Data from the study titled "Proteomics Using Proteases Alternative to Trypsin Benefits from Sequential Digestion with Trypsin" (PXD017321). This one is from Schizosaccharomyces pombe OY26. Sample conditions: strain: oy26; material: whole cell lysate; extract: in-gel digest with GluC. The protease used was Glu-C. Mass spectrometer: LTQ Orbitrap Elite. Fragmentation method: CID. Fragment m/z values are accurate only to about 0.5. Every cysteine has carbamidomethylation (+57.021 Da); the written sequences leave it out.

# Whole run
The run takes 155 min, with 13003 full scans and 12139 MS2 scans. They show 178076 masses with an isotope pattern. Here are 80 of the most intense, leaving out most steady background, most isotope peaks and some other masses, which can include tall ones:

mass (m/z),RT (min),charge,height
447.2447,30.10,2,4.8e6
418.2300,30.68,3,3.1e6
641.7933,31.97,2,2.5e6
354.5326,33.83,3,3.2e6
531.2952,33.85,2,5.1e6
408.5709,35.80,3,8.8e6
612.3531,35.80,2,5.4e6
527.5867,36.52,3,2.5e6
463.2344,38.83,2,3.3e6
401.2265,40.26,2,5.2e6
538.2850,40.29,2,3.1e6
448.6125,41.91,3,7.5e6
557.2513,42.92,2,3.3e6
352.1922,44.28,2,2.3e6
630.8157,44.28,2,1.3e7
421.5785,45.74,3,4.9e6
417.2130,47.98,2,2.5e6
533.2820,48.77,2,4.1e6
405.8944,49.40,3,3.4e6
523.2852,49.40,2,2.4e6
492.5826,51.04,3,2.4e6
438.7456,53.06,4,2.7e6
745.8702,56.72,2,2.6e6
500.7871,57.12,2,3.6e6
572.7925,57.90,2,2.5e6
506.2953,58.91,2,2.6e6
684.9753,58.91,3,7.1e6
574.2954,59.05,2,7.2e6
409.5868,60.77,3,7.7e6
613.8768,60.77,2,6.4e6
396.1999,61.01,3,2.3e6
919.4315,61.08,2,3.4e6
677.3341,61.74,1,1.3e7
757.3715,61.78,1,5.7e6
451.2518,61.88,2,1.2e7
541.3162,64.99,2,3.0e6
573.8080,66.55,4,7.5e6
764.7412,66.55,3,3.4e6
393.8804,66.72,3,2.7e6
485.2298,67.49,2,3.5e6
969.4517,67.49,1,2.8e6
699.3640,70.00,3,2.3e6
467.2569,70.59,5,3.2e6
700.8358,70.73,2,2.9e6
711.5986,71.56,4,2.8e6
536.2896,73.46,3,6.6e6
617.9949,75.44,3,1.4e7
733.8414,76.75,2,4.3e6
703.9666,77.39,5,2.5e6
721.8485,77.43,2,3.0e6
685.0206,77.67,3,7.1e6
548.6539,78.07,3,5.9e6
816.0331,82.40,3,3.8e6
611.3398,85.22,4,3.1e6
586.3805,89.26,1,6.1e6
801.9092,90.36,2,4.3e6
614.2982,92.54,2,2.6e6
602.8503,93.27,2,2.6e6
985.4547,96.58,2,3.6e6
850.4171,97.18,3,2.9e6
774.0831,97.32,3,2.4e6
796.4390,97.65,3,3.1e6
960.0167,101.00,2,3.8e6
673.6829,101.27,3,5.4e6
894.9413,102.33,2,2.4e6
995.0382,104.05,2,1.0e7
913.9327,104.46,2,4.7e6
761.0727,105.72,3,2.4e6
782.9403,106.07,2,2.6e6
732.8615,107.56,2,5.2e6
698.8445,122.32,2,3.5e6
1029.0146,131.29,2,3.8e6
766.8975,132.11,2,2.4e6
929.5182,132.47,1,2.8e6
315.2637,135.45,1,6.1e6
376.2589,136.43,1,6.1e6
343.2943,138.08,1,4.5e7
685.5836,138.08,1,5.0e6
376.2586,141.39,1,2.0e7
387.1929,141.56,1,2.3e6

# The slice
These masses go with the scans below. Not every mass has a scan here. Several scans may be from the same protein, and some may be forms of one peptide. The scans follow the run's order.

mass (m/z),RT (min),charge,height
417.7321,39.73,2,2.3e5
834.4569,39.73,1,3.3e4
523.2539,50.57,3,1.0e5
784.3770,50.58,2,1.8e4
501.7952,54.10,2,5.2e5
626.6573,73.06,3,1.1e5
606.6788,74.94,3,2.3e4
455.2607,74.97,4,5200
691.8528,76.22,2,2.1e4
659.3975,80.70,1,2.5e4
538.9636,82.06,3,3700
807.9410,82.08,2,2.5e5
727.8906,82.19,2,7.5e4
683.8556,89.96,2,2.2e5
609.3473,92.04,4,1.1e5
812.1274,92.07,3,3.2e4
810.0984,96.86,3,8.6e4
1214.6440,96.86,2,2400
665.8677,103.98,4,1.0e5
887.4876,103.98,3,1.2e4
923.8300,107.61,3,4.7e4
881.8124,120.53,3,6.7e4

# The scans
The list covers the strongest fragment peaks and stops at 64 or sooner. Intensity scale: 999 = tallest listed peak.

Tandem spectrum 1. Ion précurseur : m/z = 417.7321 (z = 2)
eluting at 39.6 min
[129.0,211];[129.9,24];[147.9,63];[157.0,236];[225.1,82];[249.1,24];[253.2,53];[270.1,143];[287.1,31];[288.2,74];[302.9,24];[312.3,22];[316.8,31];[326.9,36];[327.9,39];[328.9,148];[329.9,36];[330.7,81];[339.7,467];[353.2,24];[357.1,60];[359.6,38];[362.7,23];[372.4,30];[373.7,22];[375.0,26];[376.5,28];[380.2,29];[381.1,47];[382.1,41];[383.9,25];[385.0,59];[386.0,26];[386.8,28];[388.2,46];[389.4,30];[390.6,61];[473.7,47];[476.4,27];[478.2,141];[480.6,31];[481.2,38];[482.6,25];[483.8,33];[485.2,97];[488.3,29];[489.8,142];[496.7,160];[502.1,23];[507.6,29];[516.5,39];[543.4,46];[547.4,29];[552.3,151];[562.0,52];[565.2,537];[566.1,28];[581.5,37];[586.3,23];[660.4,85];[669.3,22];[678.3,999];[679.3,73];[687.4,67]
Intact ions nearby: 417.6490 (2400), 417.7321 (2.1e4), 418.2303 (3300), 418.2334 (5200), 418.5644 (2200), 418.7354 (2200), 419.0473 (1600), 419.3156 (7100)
Sequences that fit:
  GVLSKTTE, secure
Source protein: ATP synthase subunit alpha, mitochondrial (atp1, P24487)
Ion assignments: a2 at 129.0; y1 at 147.9; b2 at 157.0; y2 at 249.1; b3 at 270.1; y6-H2O^2 at 330.7; y6^2 at 339.7; b4 at 357.1; y4 at 478.2; b5 at 485.2; y5 at 565.2; y5 13C at 566.1; b6 at 586.3; y6-H2O at 660.4; b7-H2O at 669.3; y6 at 678.3; y6 13C at 679.3; b7 at 687.4

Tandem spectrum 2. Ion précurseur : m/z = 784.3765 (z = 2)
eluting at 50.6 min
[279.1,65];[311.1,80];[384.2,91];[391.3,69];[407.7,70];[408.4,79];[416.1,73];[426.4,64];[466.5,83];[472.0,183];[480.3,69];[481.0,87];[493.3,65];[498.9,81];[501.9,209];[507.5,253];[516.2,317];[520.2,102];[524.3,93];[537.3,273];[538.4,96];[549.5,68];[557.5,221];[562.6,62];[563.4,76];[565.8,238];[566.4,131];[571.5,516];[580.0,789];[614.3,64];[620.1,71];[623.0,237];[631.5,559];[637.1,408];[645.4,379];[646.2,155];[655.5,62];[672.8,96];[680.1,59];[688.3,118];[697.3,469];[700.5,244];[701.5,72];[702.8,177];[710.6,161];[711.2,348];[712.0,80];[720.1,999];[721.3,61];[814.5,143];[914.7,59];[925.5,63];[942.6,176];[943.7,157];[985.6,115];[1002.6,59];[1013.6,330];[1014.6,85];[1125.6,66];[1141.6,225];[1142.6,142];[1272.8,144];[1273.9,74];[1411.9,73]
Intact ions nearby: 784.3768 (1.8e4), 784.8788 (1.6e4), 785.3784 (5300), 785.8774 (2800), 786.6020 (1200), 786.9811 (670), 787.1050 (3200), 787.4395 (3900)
Sequences that fit:
  RIRGAYNQAQMME, secure
Source protein: ATP synthase subunit alpha, mitochondrial (atp1, P24487)
Ion assignments: y2 at 279.1; b3-H2O at 408.4; b3 at 426.4; b4-NH3 at 466.5; b8^2 at 480.3; b9^2 at 516.2; y4-H2O at 520.2; b5-NH3 at 537.3; b10^2 at 580.0; b11^2 at 645.4; b6-NH3 at 700.5; b6-NH3 13C at 701.5; b12^2 at 711.2; b7-NH3 at 814.5; b8-NH3 at 942.6; a9 at 1002.6; b9-NH3 at 1013.6; b10-NH3 at 1141.6

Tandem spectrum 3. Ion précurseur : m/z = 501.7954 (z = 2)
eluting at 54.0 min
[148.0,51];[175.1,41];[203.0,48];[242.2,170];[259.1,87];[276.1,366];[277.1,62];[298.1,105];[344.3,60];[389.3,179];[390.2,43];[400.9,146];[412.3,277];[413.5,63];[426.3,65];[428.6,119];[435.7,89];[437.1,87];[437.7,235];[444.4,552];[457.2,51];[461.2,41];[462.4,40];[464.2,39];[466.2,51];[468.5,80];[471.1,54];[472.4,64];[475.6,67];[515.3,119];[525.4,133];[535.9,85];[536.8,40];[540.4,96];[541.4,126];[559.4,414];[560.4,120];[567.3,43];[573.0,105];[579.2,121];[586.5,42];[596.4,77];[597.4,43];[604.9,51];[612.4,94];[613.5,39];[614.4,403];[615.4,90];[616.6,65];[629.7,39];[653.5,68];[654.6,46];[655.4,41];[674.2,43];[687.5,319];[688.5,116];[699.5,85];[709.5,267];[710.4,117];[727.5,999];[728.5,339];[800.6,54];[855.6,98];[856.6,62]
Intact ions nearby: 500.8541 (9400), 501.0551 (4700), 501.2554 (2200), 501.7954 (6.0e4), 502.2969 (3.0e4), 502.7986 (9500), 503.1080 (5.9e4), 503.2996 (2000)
Sequences that fit:
  DSLKAVIKE, secure
Source protein: ATP synthase subunit alpha, mitochondrial (atp1, P24487)
Ion assignments: y1 at 148.0; a2 at 175.1; b2 at 203.0; y2 at 276.1; b3-H2O at 298.1; y6^2 at 344.3; y3 at 389.3; y3 13C at 390.2; y7^2 at 400.9; b4-H2O at 426.3; y8^2 or b4 at 444.4; b5 at 515.3; y5-H2O at 541.4; y5 at 559.4; y5 13C at 560.4; b6-H2O at 596.4; b6 at 614.4; b6 13C at 615.4; y6 at 687.5; y6 13C at 688.5; a7 at 699.5; b7-H2O at 709.5; b7 at 727.5; b7 13C at 728.5; y7 at 800.6; b8 at 855.6; b8 13C at 856.6

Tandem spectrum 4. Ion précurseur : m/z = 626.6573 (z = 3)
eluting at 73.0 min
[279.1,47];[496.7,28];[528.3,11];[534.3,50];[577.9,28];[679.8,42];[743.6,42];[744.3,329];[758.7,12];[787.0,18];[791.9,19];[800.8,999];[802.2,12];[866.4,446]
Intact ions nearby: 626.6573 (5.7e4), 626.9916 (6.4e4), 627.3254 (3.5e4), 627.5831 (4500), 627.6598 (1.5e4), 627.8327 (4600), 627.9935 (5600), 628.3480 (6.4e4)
Sequences that fit:
  HKFIPYLRSSGAEIME, probable
Source protein: ATP synthase subunit alpha, mitochondrial (atp1, P24487)
Ion assignments: y2 at 279.1; b14^3 at 534.3; b15^3 at 577.9; b12^2 at 679.8; b13^2 at 744.3; b14^2 at 800.8; b15^2 at 866.4

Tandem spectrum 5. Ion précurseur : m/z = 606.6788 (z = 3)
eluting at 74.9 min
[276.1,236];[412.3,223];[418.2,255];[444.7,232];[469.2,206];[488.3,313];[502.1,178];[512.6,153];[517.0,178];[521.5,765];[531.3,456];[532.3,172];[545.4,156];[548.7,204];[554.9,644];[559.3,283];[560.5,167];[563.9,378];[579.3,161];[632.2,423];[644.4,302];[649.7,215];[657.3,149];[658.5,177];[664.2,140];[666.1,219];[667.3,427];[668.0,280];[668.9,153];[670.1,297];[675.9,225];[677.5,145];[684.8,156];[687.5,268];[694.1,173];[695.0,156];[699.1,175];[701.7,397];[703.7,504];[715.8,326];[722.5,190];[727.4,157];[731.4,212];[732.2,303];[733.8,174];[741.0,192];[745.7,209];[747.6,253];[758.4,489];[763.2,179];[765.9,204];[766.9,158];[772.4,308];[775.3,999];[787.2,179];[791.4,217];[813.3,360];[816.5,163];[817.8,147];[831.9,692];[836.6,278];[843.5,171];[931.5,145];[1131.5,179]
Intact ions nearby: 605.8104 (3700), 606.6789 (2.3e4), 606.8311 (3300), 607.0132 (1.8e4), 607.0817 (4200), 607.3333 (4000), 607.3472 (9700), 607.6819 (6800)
Sequences that fit:
  GVLSKTTEDSLKAVIKE, secure
Source protein: ATP synthase subunit alpha, mitochondrial (atp1, P24487)
Ion assignments: y2 at 276.1; y4 at 488.3; y9^2 at 502.1; y15^3 at 554.9; y5 at 559.3; b13^2 at 666.1; y12^2 at 667.3; y6 or b7 at 687.5; b14^2 at 715.8; y13^2 at 731.4; b15^2 at 772.4; y14^2 at 775.3; b8 at 816.5; y15^2 at 831.9; b9 at 931.5; y10 or b11 at 1131.5

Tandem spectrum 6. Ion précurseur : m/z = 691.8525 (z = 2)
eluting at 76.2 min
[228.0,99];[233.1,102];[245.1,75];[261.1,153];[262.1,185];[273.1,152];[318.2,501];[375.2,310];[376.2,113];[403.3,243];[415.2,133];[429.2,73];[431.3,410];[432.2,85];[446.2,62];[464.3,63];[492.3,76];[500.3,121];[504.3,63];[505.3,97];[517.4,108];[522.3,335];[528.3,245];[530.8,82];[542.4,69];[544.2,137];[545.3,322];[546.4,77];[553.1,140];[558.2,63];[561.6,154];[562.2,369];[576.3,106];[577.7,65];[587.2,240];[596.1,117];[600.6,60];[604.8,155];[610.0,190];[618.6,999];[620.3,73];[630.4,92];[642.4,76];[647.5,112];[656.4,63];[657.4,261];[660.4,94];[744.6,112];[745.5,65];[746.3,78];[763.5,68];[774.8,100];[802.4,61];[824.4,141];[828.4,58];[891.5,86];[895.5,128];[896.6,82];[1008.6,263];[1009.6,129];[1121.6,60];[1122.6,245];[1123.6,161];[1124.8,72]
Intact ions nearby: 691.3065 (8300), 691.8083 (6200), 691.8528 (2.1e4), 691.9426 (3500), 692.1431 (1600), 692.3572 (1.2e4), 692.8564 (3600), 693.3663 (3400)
Sequences that fit:
  FSSGIKGM[Oxidation]ALNLE, secure
Source protein: ATP synthase subunit alpha, mitochondrial (atp1, P24487)
Ion assignments: y2 at 261.1; y3 at 375.2; y3 13C at 376.2; y8^2 at 446.2; a5 at 464.3; b5 at 492.3; y10-H2O^2 at 522.3; y5-NH3 at 542.4; y12^2 or b12^2 at 618.6; b6 at 620.3; b7-NH3 at 660.4; y7-NH3 at 746.3; y7 at 763.5; b8 at 824.4; y8 at 891.5; b9 at 895.5; b9 13C at 896.6; b10 at 1008.6; b10 13C at 1009.6; b11 at 1122.6; b11 13C at 1123.6

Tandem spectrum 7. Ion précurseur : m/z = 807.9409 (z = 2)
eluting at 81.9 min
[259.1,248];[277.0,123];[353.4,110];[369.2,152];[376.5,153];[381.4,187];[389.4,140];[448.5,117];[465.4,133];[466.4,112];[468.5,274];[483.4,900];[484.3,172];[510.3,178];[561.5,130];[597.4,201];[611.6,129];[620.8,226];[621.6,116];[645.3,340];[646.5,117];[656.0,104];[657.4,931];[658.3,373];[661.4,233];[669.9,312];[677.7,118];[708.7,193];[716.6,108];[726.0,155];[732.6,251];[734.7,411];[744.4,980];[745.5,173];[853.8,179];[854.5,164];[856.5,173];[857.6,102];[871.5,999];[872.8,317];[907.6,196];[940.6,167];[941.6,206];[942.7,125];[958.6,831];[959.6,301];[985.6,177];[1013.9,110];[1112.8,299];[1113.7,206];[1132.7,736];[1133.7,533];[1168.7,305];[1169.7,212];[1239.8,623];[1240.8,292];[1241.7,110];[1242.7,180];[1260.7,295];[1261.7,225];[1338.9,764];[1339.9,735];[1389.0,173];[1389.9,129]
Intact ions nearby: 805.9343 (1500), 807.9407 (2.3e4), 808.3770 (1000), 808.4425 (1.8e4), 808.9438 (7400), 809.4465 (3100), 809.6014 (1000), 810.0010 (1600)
Sequences that fit:
  LLKQPQYSPLAVEE, secure
Source protein: ATP synthase subunit alpha, mitochondrial (atp1, P24487)
Ion assignments: y2-H2O at 259.1; y2 at 277.0; b4-H2O at 465.4; b4 at 483.4; b4 13C at 484.3; y6 at 657.4; y6 13C at 658.3; b12^2 at 669.9; b13^2 at 734.7; y7 at 744.4; y7 13C at 745.5; b7-NH3 at 854.5; b7 at 871.5; y8 at 907.6; b8-H2O at 940.6; b8-NH3 at 941.6; b8-NH3 13C at 942.7; b8 at 958.6; b8 13C at 959.6; y10 at 1132.7; y10 13C at 1133.7; b10 at 1168.7; b10 13C at 1169.7; b11 at 1239.8; b11 13C at 1240.8; y11 at 1260.7; y11 13C at 1261.7; b12 at 1338.9; b12 13C at 1339.9

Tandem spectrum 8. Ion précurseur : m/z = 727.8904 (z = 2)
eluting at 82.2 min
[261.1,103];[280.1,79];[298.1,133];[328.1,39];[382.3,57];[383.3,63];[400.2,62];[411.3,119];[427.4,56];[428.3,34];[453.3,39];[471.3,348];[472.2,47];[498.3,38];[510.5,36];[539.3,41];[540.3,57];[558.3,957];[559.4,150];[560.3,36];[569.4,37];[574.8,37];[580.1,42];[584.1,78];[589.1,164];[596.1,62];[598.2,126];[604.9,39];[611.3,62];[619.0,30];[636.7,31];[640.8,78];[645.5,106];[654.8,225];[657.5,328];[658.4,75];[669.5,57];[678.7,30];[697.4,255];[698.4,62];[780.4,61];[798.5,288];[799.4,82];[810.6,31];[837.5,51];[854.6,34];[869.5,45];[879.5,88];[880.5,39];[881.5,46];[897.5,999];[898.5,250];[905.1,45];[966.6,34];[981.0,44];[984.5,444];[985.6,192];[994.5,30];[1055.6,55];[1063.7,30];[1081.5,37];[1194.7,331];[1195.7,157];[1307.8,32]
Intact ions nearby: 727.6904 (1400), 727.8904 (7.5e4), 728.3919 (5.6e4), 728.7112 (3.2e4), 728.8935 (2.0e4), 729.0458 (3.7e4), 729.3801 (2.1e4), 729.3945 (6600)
Sequences that fit:
  AEKAAPTEVPSILE, secure
Source protein: ATP synthase subunit alpha, mitochondrial (atp1, P24487)
Ion assignments: y2 at 261.1; b4-H2O at 382.3; b4-NH3 at 383.3; b4 at 400.2; b5-H2O at 453.3; b5 at 471.3; b5 13C at 472.2; y5 at 558.3; y5 13C at 559.4; b13-H2O^2 at 645.5; y6 at 657.5; y6 13C at 658.4; b7 at 669.5; b8-H2O at 780.4; b8 at 798.5; b8 13C at 799.4; b9-H2O at 879.5; b9 at 897.5; b9 13C at 898.5; y9 at 984.5; y9 13C at 985.6; b10 at 994.5; y10 at 1055.6; b11-H2O at 1063.7; b11 at 1081.5; b12 at 1194.7; b12 13C at 1195.7; b13 at 1307.8

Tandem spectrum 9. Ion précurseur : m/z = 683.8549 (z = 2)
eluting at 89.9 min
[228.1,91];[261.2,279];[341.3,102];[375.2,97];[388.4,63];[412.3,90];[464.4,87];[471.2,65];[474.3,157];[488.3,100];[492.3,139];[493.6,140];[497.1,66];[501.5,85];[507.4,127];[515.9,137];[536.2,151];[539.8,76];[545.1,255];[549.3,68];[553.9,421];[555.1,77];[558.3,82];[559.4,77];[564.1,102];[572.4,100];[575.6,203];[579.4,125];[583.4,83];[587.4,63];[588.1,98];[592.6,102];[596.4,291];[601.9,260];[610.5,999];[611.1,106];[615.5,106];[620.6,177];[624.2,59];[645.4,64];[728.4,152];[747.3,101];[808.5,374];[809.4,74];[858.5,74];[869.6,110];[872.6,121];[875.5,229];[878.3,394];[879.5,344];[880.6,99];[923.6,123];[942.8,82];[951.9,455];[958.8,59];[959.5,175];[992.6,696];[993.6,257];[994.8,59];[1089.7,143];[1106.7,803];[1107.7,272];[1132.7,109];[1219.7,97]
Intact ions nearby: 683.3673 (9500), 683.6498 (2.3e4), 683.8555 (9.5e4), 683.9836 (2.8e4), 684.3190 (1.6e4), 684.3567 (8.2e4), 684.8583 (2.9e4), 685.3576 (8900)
Against scan 6, the neutral mass is about 16.00 Da lighter. Recurring here: that scan's b5, y2 and y3. Moved by the same mass: that scan's b8 to 808.5, b10 to 992.6, b11 to 1106.7, y7 to 747.3, y8 to 875.5.
Sequences that fit:
  FSSGIKGMALNLE, secure
Source protein: ATP synthase subunit alpha, mitochondrial (atp1, P24487)
Ion assignments: y2 at 261.2; y3 at 375.2; a5 at 464.4; y4-NH3 at 471.2; b5-H2O at 474.3; y4 at 488.3; b5 at 492.3; b11^2 at 553.9; y5 at 559.4; y12^2 or b12^2 at 610.5; y7 at 747.3; b8 at 808.5; b8 13C at 809.4; y8-NH3 at 858.5; y8 at 875.5; b10 at 992.6; b10 13C at 993.6; b11-NH3 at 1089.7; b11 at 1106.7; b11 13C at 1107.7; y11 at 1132.7; y12 or b12 at 1219.7

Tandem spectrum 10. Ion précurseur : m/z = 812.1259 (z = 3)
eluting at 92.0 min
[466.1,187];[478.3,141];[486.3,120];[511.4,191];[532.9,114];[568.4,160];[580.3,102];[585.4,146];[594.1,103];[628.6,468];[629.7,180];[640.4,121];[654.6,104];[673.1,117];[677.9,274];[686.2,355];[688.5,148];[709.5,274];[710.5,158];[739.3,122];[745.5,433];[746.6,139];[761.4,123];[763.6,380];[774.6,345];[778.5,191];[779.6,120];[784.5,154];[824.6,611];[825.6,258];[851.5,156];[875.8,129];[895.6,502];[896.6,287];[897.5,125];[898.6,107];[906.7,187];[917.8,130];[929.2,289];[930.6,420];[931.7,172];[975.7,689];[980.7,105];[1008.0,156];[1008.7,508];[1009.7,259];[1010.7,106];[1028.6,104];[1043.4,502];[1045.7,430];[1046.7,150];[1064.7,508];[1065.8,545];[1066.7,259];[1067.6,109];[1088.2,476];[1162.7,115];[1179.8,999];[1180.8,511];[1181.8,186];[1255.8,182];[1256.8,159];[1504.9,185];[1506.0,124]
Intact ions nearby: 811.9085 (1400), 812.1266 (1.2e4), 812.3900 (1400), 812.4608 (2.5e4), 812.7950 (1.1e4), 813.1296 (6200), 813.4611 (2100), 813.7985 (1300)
Sequences that fit:
  ALLGRVVDALGNPIDGKGPIKTTE, secure
Source protein: ATP synthase subunit alpha, mitochondrial (atp1, P24487)
Ion assignments: y4 at 478.3; b5 at 511.4; y12^2 at 628.6; y6 at 688.5; b7 at 709.5; b7 13C at 710.5; y7 at 745.5; y7 13C at 746.6; b8 at 824.6; b8 13C at 825.6; b9 at 895.6; b9 13C at 896.6; y9 at 930.6; y9 13C at 931.7; a10 at 980.7; b10 at 1008.7; b10 13C at 1009.7; y10-NH3 at 1028.6; b21^2 at 1043.4; y10 at 1045.7; y10 13C at 1046.7; b11 at 1065.8; b11 13C at 1066.7; b12 at 1179.8; b12 13C at 1180.8; y12 at 1255.8; y12 13C at 1256.8; b15 at 1504.9; b15 13C at 1506.0

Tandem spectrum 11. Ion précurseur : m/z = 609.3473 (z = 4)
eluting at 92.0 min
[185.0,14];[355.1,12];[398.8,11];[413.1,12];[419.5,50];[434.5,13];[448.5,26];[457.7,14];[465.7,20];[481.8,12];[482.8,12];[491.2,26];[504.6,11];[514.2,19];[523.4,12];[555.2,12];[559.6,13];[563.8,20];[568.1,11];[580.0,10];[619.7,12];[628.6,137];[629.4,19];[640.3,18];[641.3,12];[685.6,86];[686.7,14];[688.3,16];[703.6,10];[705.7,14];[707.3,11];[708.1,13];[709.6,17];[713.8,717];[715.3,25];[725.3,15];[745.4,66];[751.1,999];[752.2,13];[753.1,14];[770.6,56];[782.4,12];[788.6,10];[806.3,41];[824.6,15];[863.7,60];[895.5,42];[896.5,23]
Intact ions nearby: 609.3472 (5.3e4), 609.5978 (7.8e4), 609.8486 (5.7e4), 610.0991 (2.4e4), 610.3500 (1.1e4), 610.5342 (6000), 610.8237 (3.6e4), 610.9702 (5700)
Same neutral mass as scan 10, at another charge and at about the same time. The peaks in common include scan 10's b9, y7 and y12^2.
Sequences that fit:
  ALLGRVVDALGNPIDGKGPIKTTE, secure
Source protein: ATP synthase subunit alpha, mitochondrial (atp1, P24487)
Ion assignments: y12^3 at 419.5; b9^2 at 448.5; y12^2 at 628.6; y13^2 at 685.6; y14^2 at 713.8; y7 at 745.4; y22^3 at 751.1; y15^2 at 770.6; y17^2 at 863.7; b9 at 895.5; b9 13C at 896.5

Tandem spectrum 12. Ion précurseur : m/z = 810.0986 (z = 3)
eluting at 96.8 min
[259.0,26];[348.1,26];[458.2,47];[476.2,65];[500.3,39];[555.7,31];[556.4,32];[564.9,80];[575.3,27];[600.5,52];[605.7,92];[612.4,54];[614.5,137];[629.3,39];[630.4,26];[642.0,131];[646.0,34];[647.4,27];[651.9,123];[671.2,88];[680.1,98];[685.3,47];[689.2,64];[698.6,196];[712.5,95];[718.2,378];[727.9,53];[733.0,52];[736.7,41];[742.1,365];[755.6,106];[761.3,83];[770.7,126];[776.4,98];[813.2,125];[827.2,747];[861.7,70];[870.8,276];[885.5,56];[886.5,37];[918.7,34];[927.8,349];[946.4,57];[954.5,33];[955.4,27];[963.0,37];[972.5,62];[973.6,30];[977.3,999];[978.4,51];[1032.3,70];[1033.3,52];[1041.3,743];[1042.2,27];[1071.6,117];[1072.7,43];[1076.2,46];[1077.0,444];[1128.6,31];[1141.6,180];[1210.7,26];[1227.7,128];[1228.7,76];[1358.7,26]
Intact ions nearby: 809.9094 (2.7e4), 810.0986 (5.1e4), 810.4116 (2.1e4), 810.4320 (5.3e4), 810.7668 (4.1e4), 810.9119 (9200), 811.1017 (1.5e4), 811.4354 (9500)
Sequences that fit:
  SGRVLSIGDGIARISGLSNVQAEE, secure
Source protein: ATP synthase subunit alpha, mitochondrial (atp1, P24487)
Ion assignments: y3 at 348.1; y4-H2O at 458.2; y4 at 476.2; y5 at 575.3; b6 at 600.5; b13^2 at 642.0; y12^2 or b20^3 at 651.9; y6-H2O at 671.2; y6 at 689.2; b14^2 at 698.6; b22^3 at 718.2; b15^2 at 742.1; b23^3 or b16-H2O^2 at 761.3; b16^2 at 770.7; y7 at 776.4; b17^2 at 827.2; b18^2 at 870.8; b9 at 885.5; b9 13C at 886.5; b19^2 at 927.8; y9 at 946.4; b20^2 at 977.3; b21^2 at 1041.3; b22^2 at 1077.0; y11-H2O at 1128.6

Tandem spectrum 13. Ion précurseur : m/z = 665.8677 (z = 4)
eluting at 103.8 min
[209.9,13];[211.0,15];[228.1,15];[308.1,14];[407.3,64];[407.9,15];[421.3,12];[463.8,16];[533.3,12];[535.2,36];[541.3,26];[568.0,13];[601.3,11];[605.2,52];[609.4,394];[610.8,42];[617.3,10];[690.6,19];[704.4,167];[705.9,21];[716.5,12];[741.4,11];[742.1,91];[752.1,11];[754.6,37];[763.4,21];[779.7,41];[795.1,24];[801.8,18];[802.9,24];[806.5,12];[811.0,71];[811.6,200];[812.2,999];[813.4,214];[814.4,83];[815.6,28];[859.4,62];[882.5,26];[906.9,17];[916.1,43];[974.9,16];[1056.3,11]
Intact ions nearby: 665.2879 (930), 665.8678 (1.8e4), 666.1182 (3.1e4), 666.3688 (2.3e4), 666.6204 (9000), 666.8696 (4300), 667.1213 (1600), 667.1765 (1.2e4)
Sequences that fit:
  QVPLIYCGVKGYLDKIPVDRVVE, probable
Source protein: ATP synthase subunit alpha, mitochondrial (atp1, P24487)
Ion assignments: y7^2 at 407.3; y18^3 at 704.4; y19^3 at 742.1; y20^3 at 779.7; b14-H2O^2 at 795.1; y21^3 at 812.2

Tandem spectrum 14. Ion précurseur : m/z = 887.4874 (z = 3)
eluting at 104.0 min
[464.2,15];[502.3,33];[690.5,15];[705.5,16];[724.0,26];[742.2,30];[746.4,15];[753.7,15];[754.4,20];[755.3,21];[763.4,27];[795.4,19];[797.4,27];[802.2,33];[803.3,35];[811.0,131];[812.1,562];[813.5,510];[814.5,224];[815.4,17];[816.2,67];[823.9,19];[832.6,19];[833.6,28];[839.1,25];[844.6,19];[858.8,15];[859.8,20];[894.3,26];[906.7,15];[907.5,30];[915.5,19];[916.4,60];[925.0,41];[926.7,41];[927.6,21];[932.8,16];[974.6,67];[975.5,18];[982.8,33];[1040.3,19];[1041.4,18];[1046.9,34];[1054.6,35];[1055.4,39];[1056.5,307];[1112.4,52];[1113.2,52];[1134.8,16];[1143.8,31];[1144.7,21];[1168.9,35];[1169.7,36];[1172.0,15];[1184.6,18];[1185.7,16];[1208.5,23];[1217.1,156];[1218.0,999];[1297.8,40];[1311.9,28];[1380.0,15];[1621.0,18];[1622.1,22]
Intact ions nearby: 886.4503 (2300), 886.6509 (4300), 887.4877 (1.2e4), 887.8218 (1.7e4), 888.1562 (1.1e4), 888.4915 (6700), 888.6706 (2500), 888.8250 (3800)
Sequences that fit:
  QVPLIYCGVKGYLDKIPVDRVVE, secure
Source protein: ATP synthase subunit alpha, mitochondrial (atp1, P24487)
Ion assignments: y4 at 502.3; y21^3 at 812.1; y7 at 813.5; y7 13C at 814.5; y14^2 at 816.2; y16^2 at 894.3; y9 at 1054.6; y19^2 at 1112.4; y20^2 at 1168.9; y10 at 1169.7; y21^2 at 1217.1

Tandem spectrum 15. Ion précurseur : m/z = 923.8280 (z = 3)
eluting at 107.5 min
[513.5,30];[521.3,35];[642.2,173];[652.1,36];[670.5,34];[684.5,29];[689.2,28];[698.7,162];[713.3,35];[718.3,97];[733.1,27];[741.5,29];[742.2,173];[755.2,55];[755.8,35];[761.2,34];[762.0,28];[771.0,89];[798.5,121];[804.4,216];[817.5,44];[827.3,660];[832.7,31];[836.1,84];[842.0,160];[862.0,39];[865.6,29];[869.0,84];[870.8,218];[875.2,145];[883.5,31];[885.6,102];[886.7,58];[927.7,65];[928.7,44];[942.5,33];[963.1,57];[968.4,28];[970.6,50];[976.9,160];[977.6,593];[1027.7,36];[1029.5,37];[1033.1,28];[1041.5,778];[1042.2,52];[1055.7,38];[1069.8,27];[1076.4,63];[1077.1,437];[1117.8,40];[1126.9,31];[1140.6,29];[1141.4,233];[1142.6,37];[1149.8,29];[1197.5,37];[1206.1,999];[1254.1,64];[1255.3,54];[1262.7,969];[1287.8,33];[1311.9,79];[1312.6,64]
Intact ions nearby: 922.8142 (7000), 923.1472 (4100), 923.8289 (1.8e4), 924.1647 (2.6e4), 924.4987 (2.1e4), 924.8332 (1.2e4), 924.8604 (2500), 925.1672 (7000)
Against scan 12, the neutral mass is about 341.19 Da heavier. The peaks in common include that scan's b15^2, b17^2, b18^2, b19^2, b20^2, b21^2, b22^2 and b22^3. Shifted by that mass: that scan's y4 to 817.5 (y7 here).
Sequences that fit:
  SGRVLSIGDGIARISGLSNVQAEELVE, secure
Source protein: ATP synthase subunit alpha, mitochondrial (atp1, P24487)
Ion assignments: b5 at 513.5; b13^2 at 642.2; b14^2 at 698.7; b7 at 713.3; b22^3 at 718.3; b15^2 at 742.2; b24^3 at 804.4; y7 at 817.5; b17^2 at 827.3; b25^3 at 842.0; b18^2 at 870.8; b26^3 at 875.2; b9 at 885.6; b9 13C at 886.7; b19^2 at 927.7; b10 at 942.5; b20^2 at 976.9; b21^2 at 1041.5; b11 at 1055.7; b22^2 at 1077.1; b23^2 at 1141.4; b24^2 at 1206.1; b26^2 at 1311.9

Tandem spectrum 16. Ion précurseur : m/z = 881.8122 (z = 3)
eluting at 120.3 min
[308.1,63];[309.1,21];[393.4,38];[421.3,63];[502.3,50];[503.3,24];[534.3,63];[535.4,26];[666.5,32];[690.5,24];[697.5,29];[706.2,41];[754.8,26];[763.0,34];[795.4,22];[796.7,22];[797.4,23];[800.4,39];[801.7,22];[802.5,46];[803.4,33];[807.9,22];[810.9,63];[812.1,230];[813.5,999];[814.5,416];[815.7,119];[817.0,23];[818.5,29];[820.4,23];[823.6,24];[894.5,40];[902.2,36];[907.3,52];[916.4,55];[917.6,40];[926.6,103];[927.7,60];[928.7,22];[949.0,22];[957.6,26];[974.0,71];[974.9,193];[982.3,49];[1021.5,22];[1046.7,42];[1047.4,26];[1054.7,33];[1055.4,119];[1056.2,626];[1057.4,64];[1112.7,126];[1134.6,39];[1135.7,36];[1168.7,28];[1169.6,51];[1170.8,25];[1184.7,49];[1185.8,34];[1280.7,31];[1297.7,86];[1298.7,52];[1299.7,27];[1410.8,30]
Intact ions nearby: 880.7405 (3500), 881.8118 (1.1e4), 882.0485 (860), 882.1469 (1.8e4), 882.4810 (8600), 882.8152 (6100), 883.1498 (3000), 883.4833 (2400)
Compared with scan 14, the neutral mass is about 17.03 Da lighter. Recurring here: that scan's y4, y7, y9, y10, y20^2 and y21^3.
Sequences that fit:
  [Gln->pyro-Glu]-QVPLIYCGVKGYLDKIPVDRVVE, secure
Source protein: ATP synthase subunit alpha, mitochondrial (atp1, P24487)
Ion assignments: b3 at 308.1; b4 at 421.3; y4 at 502.3; b5 at 534.3; b5 13C at 535.4; b6 at 697.5; y21^3 at 812.1; y7 at 813.5; y7 13C at 814.5; y8 at 926.6; y8 13C at 927.7; y17^2 at 974.0; y9 at 1054.7; y18^2 at 1055.4; y20^2 at 1168.7; y10 at 1169.6; y10 13C at 1170.8

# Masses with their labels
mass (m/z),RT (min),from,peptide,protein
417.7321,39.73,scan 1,GVLSKTTE,atp1
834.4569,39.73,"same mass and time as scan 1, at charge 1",GVLSKTTE,atp1
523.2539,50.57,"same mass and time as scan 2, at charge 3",RIRGAYNQAQMME,atp1
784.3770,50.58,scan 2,RIRGAYNQAQMME,atp1
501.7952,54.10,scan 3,DSLKAVIKE,atp1
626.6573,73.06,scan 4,HKFIPYLRSSGAEIME,atp1
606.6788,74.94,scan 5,GVLSKTTEDSLKAVIKE,atp1
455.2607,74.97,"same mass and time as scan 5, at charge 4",GVLSKTTEDSLKAVIKE,atp1
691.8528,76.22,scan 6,FSSGIKGM[Oxidation]ALNLE,atp1
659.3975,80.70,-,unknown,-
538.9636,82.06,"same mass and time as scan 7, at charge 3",LLKQPQYSPLAVEE,atp1
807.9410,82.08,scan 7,LLKQPQYSPLAVEE,atp1
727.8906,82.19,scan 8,AEKAAPTEVPSILE,atp1
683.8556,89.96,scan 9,FSSGIKGMALNLE,atp1
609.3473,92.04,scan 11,ALLGRVVDALGNPIDGKGPIKTTE,atp1
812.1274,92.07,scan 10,ALLGRVVDALGNPIDGKGPIKTTE,atp1
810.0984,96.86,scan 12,SGRVLSIGDGIARISGLSNVQAEE,atp1
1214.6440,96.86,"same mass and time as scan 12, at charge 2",SGRVLSIGDGIARISGLSNVQAEE,atp1
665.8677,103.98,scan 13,QVPLIYCGVKGYLDKIPVDRVVE,atp1
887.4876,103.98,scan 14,QVPLIYCGVKGYLDKIPVDRVVE,atp1
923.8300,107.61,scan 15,SGRVLSIGDGIARISGLSNVQAEELVE,atp1
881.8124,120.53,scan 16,[Gln->pyro-Glu]-QVPLIYCGVKGYLDKIPVDRVVE,atp1

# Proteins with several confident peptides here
- Scans 1, 2, 3, 4, 5, 6, 7, 8, 9, 10, 11, 12, 13, 14, 15 and 16: 12 peptides of ATP synthase subunit alpha, mitochondrial (atp1, P24487). These scans cover residues 28-41, 43-95, 130-153, 455-491, 494-509 and 515-531 of its 536 residues.